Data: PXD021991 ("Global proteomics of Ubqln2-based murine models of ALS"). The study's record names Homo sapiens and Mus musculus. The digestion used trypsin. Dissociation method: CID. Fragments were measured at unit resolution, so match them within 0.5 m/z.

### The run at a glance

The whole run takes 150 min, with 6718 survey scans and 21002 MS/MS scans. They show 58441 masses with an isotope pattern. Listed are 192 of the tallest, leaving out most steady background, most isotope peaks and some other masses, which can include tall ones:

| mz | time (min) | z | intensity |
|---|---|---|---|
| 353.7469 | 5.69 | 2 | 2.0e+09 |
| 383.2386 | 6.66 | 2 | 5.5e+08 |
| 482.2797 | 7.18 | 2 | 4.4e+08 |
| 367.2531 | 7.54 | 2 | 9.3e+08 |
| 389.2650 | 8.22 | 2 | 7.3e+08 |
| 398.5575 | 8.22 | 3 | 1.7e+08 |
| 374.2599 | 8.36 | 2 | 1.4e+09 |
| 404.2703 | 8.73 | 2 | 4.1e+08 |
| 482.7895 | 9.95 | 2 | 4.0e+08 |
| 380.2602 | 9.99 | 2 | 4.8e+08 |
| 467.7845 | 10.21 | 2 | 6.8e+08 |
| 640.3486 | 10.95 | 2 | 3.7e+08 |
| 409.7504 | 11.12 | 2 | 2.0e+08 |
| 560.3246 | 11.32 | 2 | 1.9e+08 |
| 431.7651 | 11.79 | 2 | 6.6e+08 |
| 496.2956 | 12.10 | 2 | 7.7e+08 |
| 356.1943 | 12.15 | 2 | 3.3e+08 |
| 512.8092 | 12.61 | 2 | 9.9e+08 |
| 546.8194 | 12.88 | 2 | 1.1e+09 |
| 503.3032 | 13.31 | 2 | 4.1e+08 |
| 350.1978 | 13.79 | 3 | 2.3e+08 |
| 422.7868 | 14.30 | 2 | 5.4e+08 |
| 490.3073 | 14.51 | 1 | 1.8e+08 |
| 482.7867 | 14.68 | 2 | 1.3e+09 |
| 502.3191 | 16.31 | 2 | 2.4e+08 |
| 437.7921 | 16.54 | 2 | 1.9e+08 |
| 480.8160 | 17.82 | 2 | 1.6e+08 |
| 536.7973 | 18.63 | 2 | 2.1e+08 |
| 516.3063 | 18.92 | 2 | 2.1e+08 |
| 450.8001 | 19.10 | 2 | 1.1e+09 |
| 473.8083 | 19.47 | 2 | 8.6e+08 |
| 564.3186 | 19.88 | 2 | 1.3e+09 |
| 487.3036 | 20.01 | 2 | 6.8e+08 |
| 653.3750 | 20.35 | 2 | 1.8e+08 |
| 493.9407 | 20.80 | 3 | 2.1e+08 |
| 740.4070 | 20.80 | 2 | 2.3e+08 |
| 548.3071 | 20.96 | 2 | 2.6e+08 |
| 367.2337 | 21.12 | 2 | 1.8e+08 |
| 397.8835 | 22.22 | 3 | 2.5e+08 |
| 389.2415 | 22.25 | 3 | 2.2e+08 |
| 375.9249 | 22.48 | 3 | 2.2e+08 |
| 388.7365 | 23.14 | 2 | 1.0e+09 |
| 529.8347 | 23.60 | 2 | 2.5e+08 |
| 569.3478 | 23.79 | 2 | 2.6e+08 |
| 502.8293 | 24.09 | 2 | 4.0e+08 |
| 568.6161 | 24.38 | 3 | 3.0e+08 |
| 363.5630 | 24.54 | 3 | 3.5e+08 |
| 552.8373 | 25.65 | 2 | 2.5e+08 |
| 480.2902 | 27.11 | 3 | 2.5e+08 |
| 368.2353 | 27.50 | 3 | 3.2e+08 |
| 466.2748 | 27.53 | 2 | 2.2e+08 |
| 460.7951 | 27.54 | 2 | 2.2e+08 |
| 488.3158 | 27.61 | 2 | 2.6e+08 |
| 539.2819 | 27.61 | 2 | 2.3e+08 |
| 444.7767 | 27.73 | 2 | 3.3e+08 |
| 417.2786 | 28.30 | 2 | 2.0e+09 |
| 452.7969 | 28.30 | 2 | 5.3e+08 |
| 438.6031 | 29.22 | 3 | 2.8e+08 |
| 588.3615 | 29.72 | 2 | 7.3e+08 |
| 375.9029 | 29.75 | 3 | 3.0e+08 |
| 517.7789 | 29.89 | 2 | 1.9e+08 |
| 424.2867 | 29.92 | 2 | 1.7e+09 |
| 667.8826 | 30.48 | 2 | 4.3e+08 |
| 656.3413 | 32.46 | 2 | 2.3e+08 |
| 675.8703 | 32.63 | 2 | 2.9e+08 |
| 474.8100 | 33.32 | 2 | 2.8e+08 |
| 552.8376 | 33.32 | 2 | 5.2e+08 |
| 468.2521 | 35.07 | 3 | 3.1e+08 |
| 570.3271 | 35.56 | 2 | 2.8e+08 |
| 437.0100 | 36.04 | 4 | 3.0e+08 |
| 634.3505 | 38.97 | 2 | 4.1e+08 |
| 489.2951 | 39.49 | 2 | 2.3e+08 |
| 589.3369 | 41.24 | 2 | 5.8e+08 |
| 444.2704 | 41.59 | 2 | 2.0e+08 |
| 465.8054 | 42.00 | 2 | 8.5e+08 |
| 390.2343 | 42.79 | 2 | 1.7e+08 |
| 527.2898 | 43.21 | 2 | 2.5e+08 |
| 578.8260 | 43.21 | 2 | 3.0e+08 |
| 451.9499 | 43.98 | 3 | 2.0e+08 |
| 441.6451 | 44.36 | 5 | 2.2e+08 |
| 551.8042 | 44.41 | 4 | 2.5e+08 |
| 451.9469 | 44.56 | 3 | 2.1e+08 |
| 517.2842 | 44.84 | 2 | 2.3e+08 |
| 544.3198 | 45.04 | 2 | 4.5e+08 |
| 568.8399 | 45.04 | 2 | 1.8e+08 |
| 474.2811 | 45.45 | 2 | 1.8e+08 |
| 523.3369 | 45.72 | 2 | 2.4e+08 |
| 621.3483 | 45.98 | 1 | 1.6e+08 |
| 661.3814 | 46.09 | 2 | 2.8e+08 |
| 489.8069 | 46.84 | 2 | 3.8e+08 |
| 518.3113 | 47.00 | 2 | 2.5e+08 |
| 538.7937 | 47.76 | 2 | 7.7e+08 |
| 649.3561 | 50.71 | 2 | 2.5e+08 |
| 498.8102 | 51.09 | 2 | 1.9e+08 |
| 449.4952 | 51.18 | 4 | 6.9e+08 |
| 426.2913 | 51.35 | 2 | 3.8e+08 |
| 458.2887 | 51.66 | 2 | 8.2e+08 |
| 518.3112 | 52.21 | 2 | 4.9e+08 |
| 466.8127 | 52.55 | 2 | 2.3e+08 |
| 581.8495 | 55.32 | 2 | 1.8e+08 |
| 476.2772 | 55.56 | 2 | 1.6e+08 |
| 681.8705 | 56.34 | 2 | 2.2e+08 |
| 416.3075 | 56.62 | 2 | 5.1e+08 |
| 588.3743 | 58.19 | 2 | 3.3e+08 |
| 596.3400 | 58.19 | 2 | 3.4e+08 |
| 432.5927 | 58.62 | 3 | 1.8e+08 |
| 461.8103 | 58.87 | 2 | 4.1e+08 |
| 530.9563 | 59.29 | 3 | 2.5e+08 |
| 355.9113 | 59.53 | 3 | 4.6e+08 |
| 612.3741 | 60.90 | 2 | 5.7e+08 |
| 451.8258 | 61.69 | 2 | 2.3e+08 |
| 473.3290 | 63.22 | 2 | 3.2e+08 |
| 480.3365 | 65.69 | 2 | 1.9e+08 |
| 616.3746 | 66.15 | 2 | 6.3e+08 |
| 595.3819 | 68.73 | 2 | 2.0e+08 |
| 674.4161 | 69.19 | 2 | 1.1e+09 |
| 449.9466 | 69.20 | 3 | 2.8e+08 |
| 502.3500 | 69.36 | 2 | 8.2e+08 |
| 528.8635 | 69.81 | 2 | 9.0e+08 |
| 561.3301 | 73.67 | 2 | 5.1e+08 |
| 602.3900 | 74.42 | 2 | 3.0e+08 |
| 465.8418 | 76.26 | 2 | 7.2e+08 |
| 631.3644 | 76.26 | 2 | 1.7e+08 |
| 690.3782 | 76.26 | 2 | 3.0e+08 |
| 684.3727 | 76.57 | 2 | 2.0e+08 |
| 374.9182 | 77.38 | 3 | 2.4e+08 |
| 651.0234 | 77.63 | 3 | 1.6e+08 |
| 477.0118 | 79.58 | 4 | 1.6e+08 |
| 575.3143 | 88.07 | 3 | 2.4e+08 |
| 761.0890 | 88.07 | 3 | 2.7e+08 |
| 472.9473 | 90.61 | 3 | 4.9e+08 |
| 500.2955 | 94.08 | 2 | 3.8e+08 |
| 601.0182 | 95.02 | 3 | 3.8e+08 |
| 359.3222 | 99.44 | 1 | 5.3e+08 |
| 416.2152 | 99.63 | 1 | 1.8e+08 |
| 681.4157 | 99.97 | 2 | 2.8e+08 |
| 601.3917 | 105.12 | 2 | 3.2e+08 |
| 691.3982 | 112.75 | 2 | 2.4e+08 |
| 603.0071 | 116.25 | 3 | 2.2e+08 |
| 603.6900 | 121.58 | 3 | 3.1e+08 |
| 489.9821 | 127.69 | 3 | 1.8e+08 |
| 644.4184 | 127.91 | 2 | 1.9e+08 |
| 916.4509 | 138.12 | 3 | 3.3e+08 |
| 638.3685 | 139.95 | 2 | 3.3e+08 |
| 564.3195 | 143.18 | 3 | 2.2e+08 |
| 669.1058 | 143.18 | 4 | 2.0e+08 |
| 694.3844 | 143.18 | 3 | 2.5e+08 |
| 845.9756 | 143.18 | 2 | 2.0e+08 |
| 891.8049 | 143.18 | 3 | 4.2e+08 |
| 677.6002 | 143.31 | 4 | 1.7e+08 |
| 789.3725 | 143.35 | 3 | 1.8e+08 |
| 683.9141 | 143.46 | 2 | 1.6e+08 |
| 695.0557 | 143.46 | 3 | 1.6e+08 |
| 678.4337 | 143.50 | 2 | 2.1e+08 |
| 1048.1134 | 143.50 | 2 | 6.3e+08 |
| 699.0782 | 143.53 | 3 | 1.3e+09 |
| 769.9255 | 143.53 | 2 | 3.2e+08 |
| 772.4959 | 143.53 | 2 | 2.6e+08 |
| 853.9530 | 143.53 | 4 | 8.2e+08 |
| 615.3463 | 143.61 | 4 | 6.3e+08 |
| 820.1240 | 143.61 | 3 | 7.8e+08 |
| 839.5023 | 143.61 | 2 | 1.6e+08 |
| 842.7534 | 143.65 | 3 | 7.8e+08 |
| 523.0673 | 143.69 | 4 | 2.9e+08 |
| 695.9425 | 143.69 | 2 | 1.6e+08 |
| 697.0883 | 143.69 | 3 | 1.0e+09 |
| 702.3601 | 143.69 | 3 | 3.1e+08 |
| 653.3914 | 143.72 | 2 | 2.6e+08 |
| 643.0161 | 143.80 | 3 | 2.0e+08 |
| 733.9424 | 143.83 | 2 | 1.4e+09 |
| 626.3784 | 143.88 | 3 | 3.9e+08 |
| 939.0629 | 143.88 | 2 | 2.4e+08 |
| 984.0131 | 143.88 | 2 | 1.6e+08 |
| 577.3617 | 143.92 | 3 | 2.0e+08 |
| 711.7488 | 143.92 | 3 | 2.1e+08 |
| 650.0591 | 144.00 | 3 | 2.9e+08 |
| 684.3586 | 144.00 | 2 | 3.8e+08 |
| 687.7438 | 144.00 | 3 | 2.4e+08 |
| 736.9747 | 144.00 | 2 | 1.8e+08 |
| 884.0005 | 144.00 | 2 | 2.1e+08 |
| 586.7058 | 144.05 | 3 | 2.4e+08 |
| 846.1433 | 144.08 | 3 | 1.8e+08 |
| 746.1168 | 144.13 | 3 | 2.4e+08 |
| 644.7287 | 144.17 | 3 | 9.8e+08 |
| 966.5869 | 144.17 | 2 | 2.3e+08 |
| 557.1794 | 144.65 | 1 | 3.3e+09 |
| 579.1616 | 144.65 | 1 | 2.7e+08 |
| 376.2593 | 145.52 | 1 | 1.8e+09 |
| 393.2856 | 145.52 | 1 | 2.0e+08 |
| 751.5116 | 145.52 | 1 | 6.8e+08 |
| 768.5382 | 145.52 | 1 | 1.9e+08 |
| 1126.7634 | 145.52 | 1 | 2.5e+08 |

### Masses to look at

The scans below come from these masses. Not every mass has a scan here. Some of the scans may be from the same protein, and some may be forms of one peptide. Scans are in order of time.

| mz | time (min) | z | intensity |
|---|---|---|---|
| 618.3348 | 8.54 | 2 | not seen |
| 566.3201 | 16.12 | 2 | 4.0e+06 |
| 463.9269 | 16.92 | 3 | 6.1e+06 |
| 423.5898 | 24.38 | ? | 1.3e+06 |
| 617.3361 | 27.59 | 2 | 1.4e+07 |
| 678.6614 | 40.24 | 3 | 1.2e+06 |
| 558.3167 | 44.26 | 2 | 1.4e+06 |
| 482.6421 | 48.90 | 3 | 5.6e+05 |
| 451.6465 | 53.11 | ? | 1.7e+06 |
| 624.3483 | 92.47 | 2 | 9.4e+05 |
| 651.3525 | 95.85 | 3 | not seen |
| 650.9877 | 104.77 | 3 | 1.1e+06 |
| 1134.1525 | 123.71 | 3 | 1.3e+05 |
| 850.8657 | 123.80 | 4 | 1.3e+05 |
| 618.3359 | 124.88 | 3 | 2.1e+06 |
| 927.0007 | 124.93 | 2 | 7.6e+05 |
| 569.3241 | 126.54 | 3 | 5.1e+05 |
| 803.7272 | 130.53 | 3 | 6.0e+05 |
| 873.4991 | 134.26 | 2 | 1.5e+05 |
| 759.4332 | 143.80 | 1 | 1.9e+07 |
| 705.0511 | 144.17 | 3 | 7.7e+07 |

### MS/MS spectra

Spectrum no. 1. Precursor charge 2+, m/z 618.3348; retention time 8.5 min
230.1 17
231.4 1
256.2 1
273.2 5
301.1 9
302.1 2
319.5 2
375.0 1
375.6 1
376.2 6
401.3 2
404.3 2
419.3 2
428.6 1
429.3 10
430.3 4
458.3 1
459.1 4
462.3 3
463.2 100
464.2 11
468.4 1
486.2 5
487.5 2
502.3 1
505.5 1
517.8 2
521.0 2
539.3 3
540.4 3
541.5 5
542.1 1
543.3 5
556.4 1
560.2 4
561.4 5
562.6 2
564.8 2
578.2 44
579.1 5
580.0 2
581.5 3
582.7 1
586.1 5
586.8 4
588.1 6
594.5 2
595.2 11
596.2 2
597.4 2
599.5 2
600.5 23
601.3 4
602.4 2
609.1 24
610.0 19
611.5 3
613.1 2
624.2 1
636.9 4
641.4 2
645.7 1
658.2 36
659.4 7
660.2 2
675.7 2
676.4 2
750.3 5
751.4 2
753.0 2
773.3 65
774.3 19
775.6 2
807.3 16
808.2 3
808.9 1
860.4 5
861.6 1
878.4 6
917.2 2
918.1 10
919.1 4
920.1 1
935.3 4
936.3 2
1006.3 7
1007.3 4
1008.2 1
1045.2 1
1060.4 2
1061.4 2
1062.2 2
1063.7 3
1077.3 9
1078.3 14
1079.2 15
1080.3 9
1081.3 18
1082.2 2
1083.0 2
Peak identities: {"376.2": "y1+", "463.2": "y2+", "578.2": "y3+", "750.3": "y5+", "807.3": "y6+", "301.1": "b1+", "429.3": "b2+", "486.2": "b3+", "543.3": "b4+", "658.2": "b5+", "773.3": "b6+", "860.4": "b7+", "560.2": "y3-H2O+", "273.2": "a1+", "401.3": "a2+", "609.1": "precursor-H2O++", "430.3": "b2+ iso1", "464.2": "y2+ iso1", "579.1": "y3+ iso1", "659.4": "b5+ iso1", "751.4": "y5+ iso1", "774.3": "b6+ iso1", "808.2": "y6+ iso1"}
Suggested sequence: (tmt)-AQGGDDSK(tmt)
How sure: very strong, 99%
Protein: Sorbin and SH3 domain-containing protein 2 (Sorbs2, Q3UTJ2)

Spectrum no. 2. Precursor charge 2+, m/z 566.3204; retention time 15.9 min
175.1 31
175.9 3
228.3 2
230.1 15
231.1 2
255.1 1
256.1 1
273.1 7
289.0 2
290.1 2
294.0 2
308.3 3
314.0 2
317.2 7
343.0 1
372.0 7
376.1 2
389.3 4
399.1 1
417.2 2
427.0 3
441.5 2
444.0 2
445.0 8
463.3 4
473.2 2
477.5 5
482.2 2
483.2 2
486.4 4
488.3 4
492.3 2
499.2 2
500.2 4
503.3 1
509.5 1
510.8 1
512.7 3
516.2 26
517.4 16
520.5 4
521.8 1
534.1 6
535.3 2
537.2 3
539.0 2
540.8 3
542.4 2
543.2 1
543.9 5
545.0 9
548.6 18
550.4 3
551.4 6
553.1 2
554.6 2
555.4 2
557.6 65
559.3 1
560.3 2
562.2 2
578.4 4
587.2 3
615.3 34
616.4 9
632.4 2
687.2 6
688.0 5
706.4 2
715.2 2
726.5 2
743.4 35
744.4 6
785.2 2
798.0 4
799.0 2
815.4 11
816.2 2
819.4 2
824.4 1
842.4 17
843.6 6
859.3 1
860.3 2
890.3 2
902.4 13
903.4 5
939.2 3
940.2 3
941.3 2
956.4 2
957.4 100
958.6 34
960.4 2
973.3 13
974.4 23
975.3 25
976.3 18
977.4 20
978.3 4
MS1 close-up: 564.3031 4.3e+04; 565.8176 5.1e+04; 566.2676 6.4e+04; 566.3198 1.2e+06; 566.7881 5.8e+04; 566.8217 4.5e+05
Peak identities: {"175.1": "y1+", "389.3": "y3+", "815.4": "y7+", "317.2": "b1+", "516.2": "b3+", "615.3": "b4+", "743.4": "b5+", "842.4": "b6+", "957.4": "b7+", "273.1": "y2-NH3+", "500.2": "y4-NH3+", "417.2": "a2+", "488.3": "a3+", "557.6": "precursor-H2O++", "744.4": "b5+ iso1", "816.2": "y7+ iso1", "958.6": "b7+ iso1"}
Suggested sequence: (tmt)-SQAVQVDR
How sure: very strong, 99%
Protein: 2-iminobutanoate/2-iminopropanoate deaminase (Rida, P52760)

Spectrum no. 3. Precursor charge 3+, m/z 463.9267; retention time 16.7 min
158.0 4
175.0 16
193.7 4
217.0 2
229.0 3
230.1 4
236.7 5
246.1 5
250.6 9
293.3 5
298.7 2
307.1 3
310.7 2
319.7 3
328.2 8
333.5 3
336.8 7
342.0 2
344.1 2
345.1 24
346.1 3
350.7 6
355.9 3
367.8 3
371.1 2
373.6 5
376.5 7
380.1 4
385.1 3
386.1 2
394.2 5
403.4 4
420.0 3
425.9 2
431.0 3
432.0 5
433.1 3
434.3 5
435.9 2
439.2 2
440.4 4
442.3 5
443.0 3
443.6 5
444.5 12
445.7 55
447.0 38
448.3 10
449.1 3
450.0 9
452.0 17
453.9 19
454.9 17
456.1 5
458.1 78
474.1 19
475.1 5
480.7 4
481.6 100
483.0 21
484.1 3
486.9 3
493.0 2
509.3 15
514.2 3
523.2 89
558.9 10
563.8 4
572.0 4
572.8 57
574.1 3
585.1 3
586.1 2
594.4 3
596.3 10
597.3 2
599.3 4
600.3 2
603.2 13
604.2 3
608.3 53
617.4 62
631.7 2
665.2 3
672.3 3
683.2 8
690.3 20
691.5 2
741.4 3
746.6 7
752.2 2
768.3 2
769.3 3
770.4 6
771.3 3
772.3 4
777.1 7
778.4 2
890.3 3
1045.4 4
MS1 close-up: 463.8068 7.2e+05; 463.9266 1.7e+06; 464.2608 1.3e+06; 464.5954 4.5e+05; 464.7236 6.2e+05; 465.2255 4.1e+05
Peak identities: {"175.0": "y1+", "246.1": "y2+", "345.1": "y3+", "474.1": "y4+", "603.2": "y5+", "690.3": "y6+", "890.3": "y8+", "445.7": "y8++", "250.6": "b2++", "1045.4": "b7+", "523.2": "b7++", "572.8": "b8++", "608.3": "b9++", "158.0": "y1-NH3+", "328.2": "y3-NH3+", "596.3": "b3-NH3+", "683.2": "b4-NH3+", "450.0": "b6-H2O++ or b6-NH3++", "458.1": "precursor-H2O+++", "475.1": "y4+ iso1", "597.3": "b3-NH3+ iso1", "604.2": "y5+ iso1"}
Suggested sequence: (tmt)-RNLSSEEVAR
How sure: very strong, 99%
Protein: SH3-containing GRB2-like protein 3-interacting protein 1 (Sgip1, Q8VD37)

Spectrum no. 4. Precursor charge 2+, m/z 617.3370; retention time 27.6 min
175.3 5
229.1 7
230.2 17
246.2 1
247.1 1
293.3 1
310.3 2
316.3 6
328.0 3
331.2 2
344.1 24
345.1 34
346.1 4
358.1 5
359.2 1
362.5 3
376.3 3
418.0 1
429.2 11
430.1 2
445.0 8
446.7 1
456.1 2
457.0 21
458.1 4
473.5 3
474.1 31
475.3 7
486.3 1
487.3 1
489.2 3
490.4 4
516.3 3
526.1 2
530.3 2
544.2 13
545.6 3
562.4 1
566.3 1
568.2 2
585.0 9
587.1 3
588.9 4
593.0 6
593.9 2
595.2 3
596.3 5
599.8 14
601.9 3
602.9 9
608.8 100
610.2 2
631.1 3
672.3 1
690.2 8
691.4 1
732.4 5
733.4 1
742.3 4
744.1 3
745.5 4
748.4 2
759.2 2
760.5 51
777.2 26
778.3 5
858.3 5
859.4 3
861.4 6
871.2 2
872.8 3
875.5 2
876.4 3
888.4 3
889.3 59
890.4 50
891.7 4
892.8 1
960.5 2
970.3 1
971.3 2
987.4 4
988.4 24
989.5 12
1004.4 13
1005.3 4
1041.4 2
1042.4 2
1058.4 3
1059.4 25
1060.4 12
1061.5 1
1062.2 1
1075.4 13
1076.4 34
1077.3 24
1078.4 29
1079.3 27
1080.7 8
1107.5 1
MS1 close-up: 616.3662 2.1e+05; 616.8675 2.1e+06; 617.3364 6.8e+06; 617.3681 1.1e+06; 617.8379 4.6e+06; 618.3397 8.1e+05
Against scan 3, this peptide measures about 156.10 Da lighter. Recurring here: that scan's y3+, y4+, y6+ and y8+. Shifted by that mass: that scan's b7+ to 889.3 (b6+ here).
Peak identities: {"345.1": "y3+", "474.1": "y4+", "690.2": "y6+", "777.2": "y7+", "890.4": "y8+", "344.1": "b1+", "544.2": "b3+", "889.3": "b6+", "988.4": "b7+", "1059.4": "b8+", "328.0": "y3-NH3+", "456.1": "y4-H2O+", "759.2": "y7-H2O+", "526.1": "b3-H2O+", "742.3": "b5-H2O+", "971.3": "b7-NH3+", "429.2": "a2+", "516.3": "a3+", "457.0": "b2+ or y4-NH3+", "475.3": "y4+ iso1", "778.3": "y7+ iso1", "989.5": "b7+ iso1", "1060.4": "b8+ iso1"}
Suggested sequence: (tmt)-NLSSEEVAR
How sure: very strong, 99%
Protein: SH3-containing GRB2-like protein 3-interacting protein 1 (Sgip1, Q8VD37)

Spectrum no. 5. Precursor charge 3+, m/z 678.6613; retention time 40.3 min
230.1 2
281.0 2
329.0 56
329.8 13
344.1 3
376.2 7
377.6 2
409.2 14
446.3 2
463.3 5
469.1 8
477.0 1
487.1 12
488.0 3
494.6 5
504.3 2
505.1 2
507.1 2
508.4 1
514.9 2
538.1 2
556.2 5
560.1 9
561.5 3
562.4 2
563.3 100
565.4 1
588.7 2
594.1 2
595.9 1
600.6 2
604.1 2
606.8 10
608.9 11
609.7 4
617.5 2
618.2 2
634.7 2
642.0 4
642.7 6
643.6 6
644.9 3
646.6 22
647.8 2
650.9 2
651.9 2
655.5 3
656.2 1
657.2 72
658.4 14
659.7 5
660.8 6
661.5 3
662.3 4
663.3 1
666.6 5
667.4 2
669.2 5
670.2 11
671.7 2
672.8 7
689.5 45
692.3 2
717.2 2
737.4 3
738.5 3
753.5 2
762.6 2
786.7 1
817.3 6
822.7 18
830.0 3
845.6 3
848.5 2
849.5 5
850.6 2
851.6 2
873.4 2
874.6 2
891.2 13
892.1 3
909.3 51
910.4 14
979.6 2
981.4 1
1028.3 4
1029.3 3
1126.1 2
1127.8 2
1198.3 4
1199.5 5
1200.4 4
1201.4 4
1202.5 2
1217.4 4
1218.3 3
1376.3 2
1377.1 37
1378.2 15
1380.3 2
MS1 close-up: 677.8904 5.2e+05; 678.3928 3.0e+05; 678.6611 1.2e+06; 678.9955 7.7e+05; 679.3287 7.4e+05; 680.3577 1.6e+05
Peak identities: {"376.2": "y1+", "463.3": "y2+", "560.1": "y3+", "657.2": "y4+", "329.0": "y4++", "817.3": "y5+", "409.2": "y5++", "563.3": "y9++", "606.8": "y10++", "662.3": "b4+", "909.3": "b6+", "1217.4": "b10+", "608.9": "b10++", "689.5": "b11++", "830.0": "b14++", "891.2": "b6-H2O+", "658.4": "y4+ iso1", "663.3": "b4+ iso1", "892.1": "b6-H2O+ iso1", "910.4": "b6+ iso1", "1218.3": "b10+ iso1"}
Suggested sequence: (tmt)-TDSEC(cam)SPPGGC(cam)PPSK(tmt)
How sure: very strong, 99%
Protein: Chloride channel CLIC-like protein 1 (Clcc1, Q99LI2)

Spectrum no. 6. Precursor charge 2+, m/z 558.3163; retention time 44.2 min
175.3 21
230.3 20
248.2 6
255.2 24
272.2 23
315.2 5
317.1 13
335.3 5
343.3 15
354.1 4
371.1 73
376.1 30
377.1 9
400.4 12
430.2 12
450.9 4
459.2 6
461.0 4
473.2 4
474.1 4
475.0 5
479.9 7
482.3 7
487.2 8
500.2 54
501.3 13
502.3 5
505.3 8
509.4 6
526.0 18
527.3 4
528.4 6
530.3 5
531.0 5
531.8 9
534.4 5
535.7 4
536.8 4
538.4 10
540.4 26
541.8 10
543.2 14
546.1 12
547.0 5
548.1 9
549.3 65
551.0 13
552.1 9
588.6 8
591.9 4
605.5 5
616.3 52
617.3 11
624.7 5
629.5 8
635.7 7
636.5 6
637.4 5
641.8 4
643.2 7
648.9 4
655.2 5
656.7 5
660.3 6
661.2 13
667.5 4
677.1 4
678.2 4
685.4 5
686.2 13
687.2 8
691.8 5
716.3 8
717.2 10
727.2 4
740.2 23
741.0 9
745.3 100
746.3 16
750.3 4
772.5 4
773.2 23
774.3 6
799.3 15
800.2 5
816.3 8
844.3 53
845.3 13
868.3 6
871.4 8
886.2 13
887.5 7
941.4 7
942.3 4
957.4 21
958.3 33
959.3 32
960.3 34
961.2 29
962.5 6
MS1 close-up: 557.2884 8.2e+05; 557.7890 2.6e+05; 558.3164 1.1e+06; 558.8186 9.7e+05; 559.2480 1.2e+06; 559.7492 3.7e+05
Peak identities: {"272.2": "y2+", "371.1": "y3+", "500.2": "y4+", "686.2": "y6+", "799.3": "y7+", "400.4": "y7++", "317.1": "b1+", "430.2": "b2+", "487.2": "b3+", "616.3": "b4+", "745.3": "b5+", "844.3": "b6+", "941.4": "b7+", "255.2": "y2-NH3+", "482.3": "y4-H2O+", "727.2": "b5-H2O+", "459.2": "a3+", "549.3": "precursor-H2O++", "501.3": "y4+ iso1", "617.3": "b4+ iso1", "746.3": "b5+ iso1", "800.2": "y7+ iso1", "845.3": "b6+ iso1", "942.3": "b7+ iso1"}
Suggested sequence: (tmt)-SLGEEVPR
How sure: very strong, 99%
Protein: DENN domain containing 4A (Dennd4a, E9Q8V6)

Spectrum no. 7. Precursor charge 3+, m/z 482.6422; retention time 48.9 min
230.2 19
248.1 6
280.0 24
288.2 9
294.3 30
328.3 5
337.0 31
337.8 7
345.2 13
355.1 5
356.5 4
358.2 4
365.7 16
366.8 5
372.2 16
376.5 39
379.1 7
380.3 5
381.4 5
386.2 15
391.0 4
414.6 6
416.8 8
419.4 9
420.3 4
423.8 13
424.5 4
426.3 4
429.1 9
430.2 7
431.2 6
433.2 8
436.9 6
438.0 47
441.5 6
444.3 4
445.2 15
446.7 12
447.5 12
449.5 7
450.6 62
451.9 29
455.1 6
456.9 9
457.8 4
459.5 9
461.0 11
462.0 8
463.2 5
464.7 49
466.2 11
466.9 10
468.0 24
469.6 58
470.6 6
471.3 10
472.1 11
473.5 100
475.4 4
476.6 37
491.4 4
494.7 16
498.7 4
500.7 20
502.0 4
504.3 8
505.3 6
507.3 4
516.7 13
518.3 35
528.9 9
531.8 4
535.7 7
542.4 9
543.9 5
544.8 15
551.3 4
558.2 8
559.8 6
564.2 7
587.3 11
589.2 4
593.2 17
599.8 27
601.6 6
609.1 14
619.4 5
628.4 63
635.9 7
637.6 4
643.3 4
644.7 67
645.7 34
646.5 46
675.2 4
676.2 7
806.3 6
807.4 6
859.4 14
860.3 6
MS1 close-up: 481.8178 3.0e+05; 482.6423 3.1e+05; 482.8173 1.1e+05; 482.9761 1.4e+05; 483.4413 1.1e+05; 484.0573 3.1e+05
Peak identities: {"376.5": "y1+", "473.5": "y2+", "859.4": "y6+", "587.3": "b1+", "294.3": "b1++", "386.2": "b3++", "451.9": "b4++", "476.6": "precursor-H2O+++", "860.3": "y6+ iso1"}
Suggested sequence: (tmt)-K(tmt)PSMAPK(tmt)
How sure: strong, 95%
Protein: NADH dehydrogenase [ubiquinone] 1 alpha subcomplex assembly factor 4 (Ndufaf4, Q9D1H6)

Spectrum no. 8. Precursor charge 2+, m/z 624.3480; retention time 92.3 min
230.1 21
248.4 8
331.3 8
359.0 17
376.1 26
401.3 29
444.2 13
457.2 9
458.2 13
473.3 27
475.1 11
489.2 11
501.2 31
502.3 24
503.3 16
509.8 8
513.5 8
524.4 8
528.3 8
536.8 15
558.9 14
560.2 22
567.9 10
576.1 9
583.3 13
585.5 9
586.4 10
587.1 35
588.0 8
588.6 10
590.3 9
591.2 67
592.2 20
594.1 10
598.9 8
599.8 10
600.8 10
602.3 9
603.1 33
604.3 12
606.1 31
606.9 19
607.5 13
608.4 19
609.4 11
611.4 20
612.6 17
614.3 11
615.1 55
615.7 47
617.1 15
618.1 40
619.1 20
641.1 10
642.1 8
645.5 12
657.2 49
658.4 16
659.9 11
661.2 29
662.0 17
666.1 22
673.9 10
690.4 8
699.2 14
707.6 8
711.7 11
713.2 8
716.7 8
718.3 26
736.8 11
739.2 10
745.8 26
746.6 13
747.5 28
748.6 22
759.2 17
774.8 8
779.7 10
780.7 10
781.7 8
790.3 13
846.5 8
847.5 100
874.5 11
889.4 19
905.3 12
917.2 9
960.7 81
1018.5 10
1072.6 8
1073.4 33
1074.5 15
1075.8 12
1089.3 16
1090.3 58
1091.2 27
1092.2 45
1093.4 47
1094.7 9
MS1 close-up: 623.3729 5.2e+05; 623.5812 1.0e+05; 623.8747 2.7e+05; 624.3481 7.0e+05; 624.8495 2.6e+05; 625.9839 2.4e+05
Peak identities: {"401.3": "y3+", "661.2": "y5+", "790.3": "y6+", "889.4": "y7+", "359.0": "b1+", "458.2": "b2+", "587.1": "b3+", "718.3": "b4+", "847.5": "b5+", "1073.4": "b7+", "690.4": "a4+", "615.1": "precursor-H2O++", "588.0": "b3+ iso1", "1074.5": "b7+ iso1"}
Suggested sequence: (tmt)-EVEMEIIR
How sure: very strong, 98%
Protein: Storkhead-box protein 2 (Stox2, Q499E5)

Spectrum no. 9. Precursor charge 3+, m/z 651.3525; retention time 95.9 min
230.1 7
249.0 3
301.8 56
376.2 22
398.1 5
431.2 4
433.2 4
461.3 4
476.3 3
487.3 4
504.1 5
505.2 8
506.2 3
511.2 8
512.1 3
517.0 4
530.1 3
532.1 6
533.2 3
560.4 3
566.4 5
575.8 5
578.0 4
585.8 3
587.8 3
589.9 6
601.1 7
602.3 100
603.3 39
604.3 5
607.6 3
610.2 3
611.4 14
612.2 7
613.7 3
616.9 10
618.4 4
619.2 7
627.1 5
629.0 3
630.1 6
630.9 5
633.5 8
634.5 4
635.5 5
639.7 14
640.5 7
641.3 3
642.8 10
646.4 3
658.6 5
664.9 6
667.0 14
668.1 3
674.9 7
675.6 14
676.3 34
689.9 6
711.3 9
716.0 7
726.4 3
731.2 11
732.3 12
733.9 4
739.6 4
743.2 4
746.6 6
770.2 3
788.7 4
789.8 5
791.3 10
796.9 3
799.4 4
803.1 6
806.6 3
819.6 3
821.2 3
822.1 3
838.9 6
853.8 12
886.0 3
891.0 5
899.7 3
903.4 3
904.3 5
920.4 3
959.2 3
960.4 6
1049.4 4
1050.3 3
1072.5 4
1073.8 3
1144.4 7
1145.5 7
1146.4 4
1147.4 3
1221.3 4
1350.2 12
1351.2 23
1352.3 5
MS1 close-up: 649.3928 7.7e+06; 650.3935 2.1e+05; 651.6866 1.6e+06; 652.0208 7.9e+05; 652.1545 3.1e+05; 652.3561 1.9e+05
Peak identities: {"376.2": "y1+", "505.2": "y2+", "602.3": "y3+", "301.8": "y3++", "731.2": "y4+", "903.4": "y6+", "616.9": "y9++", "711.3": "y11++", "532.1": "b5+", "619.2": "b6+", "821.2": "b8+", "920.4": "b9+", "1049.4": "b10+", "611.4": "b12++", "676.3": "b13++", "487.3": "y2-H2O+", "667.0": "b13-H2O++ or y10++", "506.2": "y2+ iso1", "603.3": "y3+ iso1", "1050.3": "b10+ iso1"}
Suggested sequence: YIAIASTTVETAEPEK(tmt)
How sure: very strong, 99%
Protein: Rab GDP dissociation inhibitor alpha (Gdi1, P50396)

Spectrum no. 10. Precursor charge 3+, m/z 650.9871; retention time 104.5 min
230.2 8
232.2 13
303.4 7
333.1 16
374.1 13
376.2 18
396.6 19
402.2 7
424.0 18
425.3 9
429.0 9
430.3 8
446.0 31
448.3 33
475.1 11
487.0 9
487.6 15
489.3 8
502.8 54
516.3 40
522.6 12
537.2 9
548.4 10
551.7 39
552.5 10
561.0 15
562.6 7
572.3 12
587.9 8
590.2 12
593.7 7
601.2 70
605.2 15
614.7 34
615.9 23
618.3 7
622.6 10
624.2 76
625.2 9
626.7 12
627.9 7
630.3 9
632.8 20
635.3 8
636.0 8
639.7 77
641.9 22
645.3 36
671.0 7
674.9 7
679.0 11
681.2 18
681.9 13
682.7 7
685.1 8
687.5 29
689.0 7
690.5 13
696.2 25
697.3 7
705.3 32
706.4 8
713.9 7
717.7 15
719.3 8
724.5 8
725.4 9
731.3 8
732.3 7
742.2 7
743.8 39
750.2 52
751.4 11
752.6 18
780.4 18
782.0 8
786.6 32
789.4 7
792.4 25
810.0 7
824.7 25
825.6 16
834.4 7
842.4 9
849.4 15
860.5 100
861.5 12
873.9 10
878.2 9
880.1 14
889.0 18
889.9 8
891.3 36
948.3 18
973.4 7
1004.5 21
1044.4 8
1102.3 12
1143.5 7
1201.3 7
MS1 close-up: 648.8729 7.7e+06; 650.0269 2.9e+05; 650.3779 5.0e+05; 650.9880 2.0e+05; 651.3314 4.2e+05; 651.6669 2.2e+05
Peak identities: {"232.2": "y2+", "374.1": "y4+", "590.2": "y6+", "750.2": "y7+", "849.4": "y8+", "842.4": "b5+", "973.4": "b6+", "551.7": "b7++", "601.2": "b8++", "789.4": "b11++", "860.5": "b13++", "889.0": "b14++", "572.3": "y6-H2O+", "880.1": "b14-H2O++", "645.3": "precursor-H2O+++", "751.4": "y7+ iso1"}
Suggested sequence: (tmt)-IIQEEMEVC(cam)SEAAGR
How sure: very strong, 99%
Protein: Protein prenyltransferase alpha subunit repeat containing 1 (Ptar1, A0A494B9V8)

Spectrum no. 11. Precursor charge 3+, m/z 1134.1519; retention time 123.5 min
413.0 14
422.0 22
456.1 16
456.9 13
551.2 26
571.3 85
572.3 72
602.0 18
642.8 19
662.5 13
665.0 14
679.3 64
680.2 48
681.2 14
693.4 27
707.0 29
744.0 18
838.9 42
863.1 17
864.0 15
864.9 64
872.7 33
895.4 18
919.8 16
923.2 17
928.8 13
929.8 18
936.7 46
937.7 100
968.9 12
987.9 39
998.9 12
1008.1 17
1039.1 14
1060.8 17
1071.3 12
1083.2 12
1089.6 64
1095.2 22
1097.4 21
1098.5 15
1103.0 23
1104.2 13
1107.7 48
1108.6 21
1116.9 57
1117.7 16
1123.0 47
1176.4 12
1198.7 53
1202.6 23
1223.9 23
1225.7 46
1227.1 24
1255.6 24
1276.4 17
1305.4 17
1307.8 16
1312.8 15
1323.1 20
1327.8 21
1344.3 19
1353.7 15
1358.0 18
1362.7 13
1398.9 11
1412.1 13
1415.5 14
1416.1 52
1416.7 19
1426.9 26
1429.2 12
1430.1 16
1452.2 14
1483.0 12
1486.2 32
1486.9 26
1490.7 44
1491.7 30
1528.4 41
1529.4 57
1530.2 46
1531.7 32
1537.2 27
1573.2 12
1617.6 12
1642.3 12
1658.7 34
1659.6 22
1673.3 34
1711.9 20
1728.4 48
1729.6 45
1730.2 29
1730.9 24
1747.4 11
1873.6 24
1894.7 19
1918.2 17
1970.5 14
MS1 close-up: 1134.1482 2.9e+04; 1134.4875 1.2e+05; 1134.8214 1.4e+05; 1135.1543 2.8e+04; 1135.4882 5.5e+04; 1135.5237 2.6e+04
Peak identities: {"422.0": "y3+", "551.2": "y4+", "679.3": "y5+", "1486.2": "y12+", "872.7": "y15++", "936.7": "y16++", "1415.5": "y25++", "1529.4": "y27++", "456.1": "b2+", "571.3": "b3+", "1225.7": "b9+", "864.9": "b14++", "1416.7": "b24-H2O++"}
Suggested sequence: (tmt)-LLDPPEC(cam)GNGFVEAGEEC(cam)DC(cam)GSVQEC(cam)SR
How sure: strong, 90%
Protein: Disintegrin and metalloproteinase domain-containing protein 11 (Adam11, Q9R1V4)

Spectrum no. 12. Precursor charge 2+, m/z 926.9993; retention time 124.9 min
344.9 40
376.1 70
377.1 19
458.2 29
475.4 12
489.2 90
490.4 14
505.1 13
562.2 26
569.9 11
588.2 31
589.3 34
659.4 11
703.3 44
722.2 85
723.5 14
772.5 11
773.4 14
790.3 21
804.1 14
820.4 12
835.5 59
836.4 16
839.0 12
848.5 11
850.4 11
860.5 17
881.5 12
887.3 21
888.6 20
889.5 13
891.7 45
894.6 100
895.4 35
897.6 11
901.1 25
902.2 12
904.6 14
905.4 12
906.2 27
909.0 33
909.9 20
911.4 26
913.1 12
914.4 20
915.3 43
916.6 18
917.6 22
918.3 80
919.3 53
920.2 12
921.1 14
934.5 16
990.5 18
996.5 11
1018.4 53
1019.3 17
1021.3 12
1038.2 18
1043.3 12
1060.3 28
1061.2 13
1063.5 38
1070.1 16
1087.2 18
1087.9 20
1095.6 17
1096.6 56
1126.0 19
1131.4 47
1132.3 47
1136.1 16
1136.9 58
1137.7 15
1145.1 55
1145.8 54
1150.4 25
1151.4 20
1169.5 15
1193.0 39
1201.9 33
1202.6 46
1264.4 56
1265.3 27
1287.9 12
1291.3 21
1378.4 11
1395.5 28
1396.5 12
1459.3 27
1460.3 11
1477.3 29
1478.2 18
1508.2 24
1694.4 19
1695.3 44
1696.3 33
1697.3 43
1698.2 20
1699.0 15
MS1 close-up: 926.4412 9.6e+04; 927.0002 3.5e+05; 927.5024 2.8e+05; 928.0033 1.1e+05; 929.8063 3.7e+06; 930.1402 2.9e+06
Peak identities: {"376.1": "y1+", "475.4": "y2+", "562.2": "y3+", "722.2": "y4+", "835.5": "y5+", "934.5": "y6+", "1063.5": "y7+", "1150.4": "y8+", "1264.4": "y9+", "1395.5": "y10+", "344.9": "b1+", "458.2": "b2+", "589.3": "b3+", "703.3": "b4+", "790.3": "b5+", "1018.4": "b7+", "1131.4": "b8+", "1291.3": "b9+", "1378.4": "b10+", "773.4": "b5-NH3+", "377.1": "y1+ iso1", "836.4": "y5+ iso1", "1019.3": "b7+ iso1", "1151.4": "y8+ iso1", "1265.3": "y9+ iso1", "1396.5": "y10+ iso1"}
Suggested sequence: (tmt)-DLMNSEVIC(cam)SVK(tmt)
How sure: very strong, 99%
Protein: Sorbin and SH3 domain-containing protein 2 (Sorbs2, Q3UTJ2)

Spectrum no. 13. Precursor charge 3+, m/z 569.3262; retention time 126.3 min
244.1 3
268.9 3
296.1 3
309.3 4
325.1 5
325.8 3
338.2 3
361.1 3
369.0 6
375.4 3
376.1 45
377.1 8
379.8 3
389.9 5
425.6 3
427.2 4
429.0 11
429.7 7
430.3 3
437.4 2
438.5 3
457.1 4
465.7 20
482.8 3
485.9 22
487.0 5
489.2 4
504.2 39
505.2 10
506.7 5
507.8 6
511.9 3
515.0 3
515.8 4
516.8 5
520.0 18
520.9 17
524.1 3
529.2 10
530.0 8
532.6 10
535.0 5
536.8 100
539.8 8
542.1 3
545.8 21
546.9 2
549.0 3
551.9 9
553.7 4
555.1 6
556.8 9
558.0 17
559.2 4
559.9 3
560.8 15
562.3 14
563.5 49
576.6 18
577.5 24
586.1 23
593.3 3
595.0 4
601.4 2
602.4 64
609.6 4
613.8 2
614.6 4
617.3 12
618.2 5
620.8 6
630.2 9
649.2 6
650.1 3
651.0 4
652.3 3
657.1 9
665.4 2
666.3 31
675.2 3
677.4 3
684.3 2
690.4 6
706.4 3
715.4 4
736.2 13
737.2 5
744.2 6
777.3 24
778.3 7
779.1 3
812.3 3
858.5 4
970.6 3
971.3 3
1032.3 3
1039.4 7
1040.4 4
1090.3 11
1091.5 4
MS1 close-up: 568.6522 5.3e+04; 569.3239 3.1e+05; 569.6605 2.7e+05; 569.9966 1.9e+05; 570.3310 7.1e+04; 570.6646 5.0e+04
Peak identities: {"376.1": "y1+", "649.2": "y3+", "736.2": "y4+", "630.2": "b4+", "744.2": "b5+", "429.0": "b6++", "485.9": "b7++", "529.2": "b8++", "586.1": "b9++", "666.3": "b10++", "563.5": "precursor-H2O+++", "377.1": "y1+ iso1", "650.1": "y3+ iso1", "737.2": "y4+ iso1"}
Suggested sequence: (tmt)-AEAENLLSLC(cam)K(tmt)
How sure: strong, 95%
Protein: SH2 domain-containing adapter protein D (Shd, O88834)

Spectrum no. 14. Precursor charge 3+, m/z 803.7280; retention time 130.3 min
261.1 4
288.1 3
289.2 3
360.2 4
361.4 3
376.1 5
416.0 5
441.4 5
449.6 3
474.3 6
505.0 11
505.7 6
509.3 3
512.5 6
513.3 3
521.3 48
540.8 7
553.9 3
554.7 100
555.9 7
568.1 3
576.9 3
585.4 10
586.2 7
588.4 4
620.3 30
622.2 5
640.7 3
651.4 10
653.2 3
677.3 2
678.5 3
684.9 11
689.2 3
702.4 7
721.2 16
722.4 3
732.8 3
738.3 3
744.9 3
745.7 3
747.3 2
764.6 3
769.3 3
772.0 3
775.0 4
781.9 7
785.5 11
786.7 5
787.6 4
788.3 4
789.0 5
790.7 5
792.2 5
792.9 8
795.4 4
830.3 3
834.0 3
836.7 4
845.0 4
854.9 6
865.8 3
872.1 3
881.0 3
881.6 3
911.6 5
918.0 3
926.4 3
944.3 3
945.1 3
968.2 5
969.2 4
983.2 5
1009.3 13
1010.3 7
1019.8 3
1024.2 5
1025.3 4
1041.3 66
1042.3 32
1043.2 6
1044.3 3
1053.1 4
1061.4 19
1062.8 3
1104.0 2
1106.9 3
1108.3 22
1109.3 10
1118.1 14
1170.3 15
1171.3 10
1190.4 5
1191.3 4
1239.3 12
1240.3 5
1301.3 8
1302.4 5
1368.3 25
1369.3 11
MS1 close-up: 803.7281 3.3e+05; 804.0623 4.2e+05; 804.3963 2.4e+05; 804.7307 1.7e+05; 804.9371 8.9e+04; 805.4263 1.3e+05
Peak identities: {"830.3": "y6+", "944.3": "y7+", "1041.3": "y8+", "521.3": "y8++", "1170.3": "y9+", "585.4": "y9++", "1301.3": "y10+", "651.4": "y10++", "622.2": "b3+", "721.2": "b4+", "1009.3": "b6+", "505.0": "b6++", "1108.3": "b7+", "554.7": "b7++", "1239.3": "b8+", "620.3": "b8++", "1368.3": "b9+", "684.9": "b9++", "1061.4": "b15++", "1118.1": "b16++", "1010.3": "b6+ iso1", "1042.3": "y8+ iso1", "1109.3": "b7+ iso1", "1171.3": "y9+ iso1", "1240.3": "b8+ iso1", "1302.4": "y10+ iso1", "1369.3": "b9+ iso1"}
Suggested sequence: (tmt)-TYQVC(cam)QVMEPNQNNWLR
How sure: very strong, 99%
Protein: Ephrin type-A receptor 7 (Epha7, Q61772)

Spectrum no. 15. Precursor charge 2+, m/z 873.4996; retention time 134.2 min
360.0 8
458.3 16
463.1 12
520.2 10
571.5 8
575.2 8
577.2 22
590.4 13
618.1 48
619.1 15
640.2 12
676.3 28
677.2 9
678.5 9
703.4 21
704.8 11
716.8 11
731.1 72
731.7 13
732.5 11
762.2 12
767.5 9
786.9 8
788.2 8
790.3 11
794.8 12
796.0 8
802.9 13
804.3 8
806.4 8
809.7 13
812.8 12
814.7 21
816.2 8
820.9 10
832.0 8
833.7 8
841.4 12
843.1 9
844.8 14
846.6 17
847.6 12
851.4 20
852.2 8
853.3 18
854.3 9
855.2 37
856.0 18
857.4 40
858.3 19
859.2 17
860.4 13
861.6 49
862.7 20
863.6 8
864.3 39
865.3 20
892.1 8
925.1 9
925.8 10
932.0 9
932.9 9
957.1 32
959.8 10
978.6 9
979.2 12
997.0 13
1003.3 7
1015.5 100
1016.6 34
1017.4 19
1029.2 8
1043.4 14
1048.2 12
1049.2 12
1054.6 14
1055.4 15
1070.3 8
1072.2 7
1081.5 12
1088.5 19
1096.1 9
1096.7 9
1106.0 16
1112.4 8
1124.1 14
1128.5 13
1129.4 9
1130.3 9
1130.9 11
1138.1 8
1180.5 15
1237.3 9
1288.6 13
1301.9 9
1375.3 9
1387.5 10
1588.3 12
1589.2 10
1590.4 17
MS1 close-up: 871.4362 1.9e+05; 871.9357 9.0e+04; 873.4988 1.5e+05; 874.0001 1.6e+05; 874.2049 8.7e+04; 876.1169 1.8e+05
Peak identities: {"463.1": "y2+", "520.2": "y3+", "577.2": "y4+", "676.3": "y5+", "1015.5": "y8+", "1128.5": "y9+", "1288.6": "y10+", "618.1": "b3+", "731.1": "b4+", "1070.3": "b7+", "864.3": "precursor-H2O++", "619.1": "b3+ iso1", "677.2": "y5+ iso1", "1016.6": "y8+ iso1", "1129.4": "y9+ iso1"}
Suggested sequence: (tmt)-EVC(cam)IPEIVGGSK(tmt)
How sure: very strong, 99%
Protein: Storkhead-box protein 2 (Stox2, Q499E5)

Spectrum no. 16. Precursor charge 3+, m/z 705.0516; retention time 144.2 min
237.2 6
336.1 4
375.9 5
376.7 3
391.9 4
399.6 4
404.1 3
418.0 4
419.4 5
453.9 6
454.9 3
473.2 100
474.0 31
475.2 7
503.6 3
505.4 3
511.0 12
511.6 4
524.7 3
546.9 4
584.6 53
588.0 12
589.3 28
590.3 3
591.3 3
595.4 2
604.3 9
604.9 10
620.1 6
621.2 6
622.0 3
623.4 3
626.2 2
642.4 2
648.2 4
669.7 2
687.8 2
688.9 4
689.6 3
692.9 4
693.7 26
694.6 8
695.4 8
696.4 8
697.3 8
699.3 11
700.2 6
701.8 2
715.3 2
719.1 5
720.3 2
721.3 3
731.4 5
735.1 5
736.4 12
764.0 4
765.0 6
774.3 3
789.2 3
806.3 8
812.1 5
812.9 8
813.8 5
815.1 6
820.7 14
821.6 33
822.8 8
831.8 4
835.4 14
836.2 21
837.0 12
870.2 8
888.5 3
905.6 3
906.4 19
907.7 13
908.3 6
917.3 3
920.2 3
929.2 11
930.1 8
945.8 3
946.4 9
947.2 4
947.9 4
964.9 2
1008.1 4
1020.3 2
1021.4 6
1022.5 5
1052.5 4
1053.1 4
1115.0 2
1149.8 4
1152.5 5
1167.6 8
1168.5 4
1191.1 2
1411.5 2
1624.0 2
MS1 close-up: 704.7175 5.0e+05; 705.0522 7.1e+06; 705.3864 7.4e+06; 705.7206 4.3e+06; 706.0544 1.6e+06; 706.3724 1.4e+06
Peak identities: {"473.2": "y2+", "946.4": "y6+", "604.3": "y8++", "812.9": "y12++", "589.3": "b3+", "736.4": "b4+", "835.4": "b5+", "906.4": "b6+", "511.0": "b7++", "1167.6": "b8+", "584.6": "b8++", "820.7": "b12++", "888.5": "b6-H2O+", "699.3": "precursor-H2O+++", "474.0": "y2+ iso1", "590.3": "b3+ iso1", "1168.5": "b8+ iso1"}
Suggested sequence: (tmt)-FLVFVANFDENDPK(tmt)
How sure: very strong, 99%
Protein: Rab GDP dissociation inhibitor alpha (Gdi1, P50396)

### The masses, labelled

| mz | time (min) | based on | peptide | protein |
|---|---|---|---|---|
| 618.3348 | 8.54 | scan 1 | (tmt)-AQGGDDSK(tmt) | Sorbs2 |
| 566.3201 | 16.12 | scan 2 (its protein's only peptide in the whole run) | (tmt)-SQAVQVDR | Rida (rests on one peptide) |
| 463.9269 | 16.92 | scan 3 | (tmt)-RNLSSEEVAR | Sgip1 |
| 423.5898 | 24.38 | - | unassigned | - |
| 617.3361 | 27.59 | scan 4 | (tmt)-NLSSEEVAR | Sgip1 |
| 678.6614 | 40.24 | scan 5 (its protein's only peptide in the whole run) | (tmt)-TDSEC(cam)SPPGGC(cam)PPSK(tmt) | Clcc1 (rests on one peptide) |
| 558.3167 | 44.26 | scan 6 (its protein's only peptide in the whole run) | (tmt)-SLGEEVPR | Dennd4a (rests on one peptide) |
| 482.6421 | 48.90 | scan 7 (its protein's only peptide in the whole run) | (tmt)-K(tmt)PSMAPK(tmt) | Ndufaf4 (rests on one peptide) |
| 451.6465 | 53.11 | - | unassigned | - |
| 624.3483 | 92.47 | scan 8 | (tmt)-EVEMEIIR | Stox2 |
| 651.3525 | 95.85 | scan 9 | YIAIASTTVETAEPEK(tmt) | Gdi1 |
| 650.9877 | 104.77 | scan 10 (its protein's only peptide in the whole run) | (tmt)-IIQEEMEVC(cam)SEAAGR | Ptar1 (rests on one peptide) |
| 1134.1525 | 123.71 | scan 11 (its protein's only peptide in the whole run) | (tmt)-LLDPPEC(cam)GNGFVEAGEEC(cam)DC(cam)GSVQEC(cam)SR | Adam11 (rests on one peptide) |
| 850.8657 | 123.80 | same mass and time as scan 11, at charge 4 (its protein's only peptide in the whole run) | (tmt)-LLDPPEC(cam)GNGFVEAGEEC(cam)DC(cam)GSVQEC(cam)SR | Adam11 (rests on one peptide) |
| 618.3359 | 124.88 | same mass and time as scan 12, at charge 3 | (tmt)-DLMNSEVIC(cam)SVK(tmt) | Sorbs2 |
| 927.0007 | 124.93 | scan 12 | (tmt)-DLMNSEVIC(cam)SVK(tmt) | Sorbs2 |
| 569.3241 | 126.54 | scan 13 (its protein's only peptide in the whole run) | (tmt)-AEAENLLSLC(cam)K(tmt) | Shd (rests on one peptide) |
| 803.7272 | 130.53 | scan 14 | (tmt)-TYQVC(cam)QVMEPNQNNWLR | Epha7 |
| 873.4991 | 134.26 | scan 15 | (tmt)-EVC(cam)IPEIVGGSK(tmt) | Stox2 |
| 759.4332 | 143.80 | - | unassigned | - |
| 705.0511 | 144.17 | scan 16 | (tmt)-FLVFVANFDENDPK(tmt) | Gdi1 |

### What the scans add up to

- Scans 1 and 12: 2 peptides of Sorbin and SH3 domain-containing protein 2 (Sorbs2, Q3UTJ2). These scans cover residues 386-393 and 543-554 of its 1180 residues.
- Scans 3 and 4: 2 peptides of SH3-containing GRB2-like protein 3-interacting protein 1 (Sgip1, Q8VD37). These scans cover residues 166-175 of its 806 residues.
- Scans 8 and 15: 2 peptides of Storkhead-box protein 2 (Stox2, Q499E5). These scans cover residues 309-316 and 553-564 of its 926 residues.
- Scans 9 and 16: 2 peptides of Rab GDP dissociation inhibitor alpha (Gdi1, P50396). These scans cover residues 143-156 and 349-364 of its 447 residues.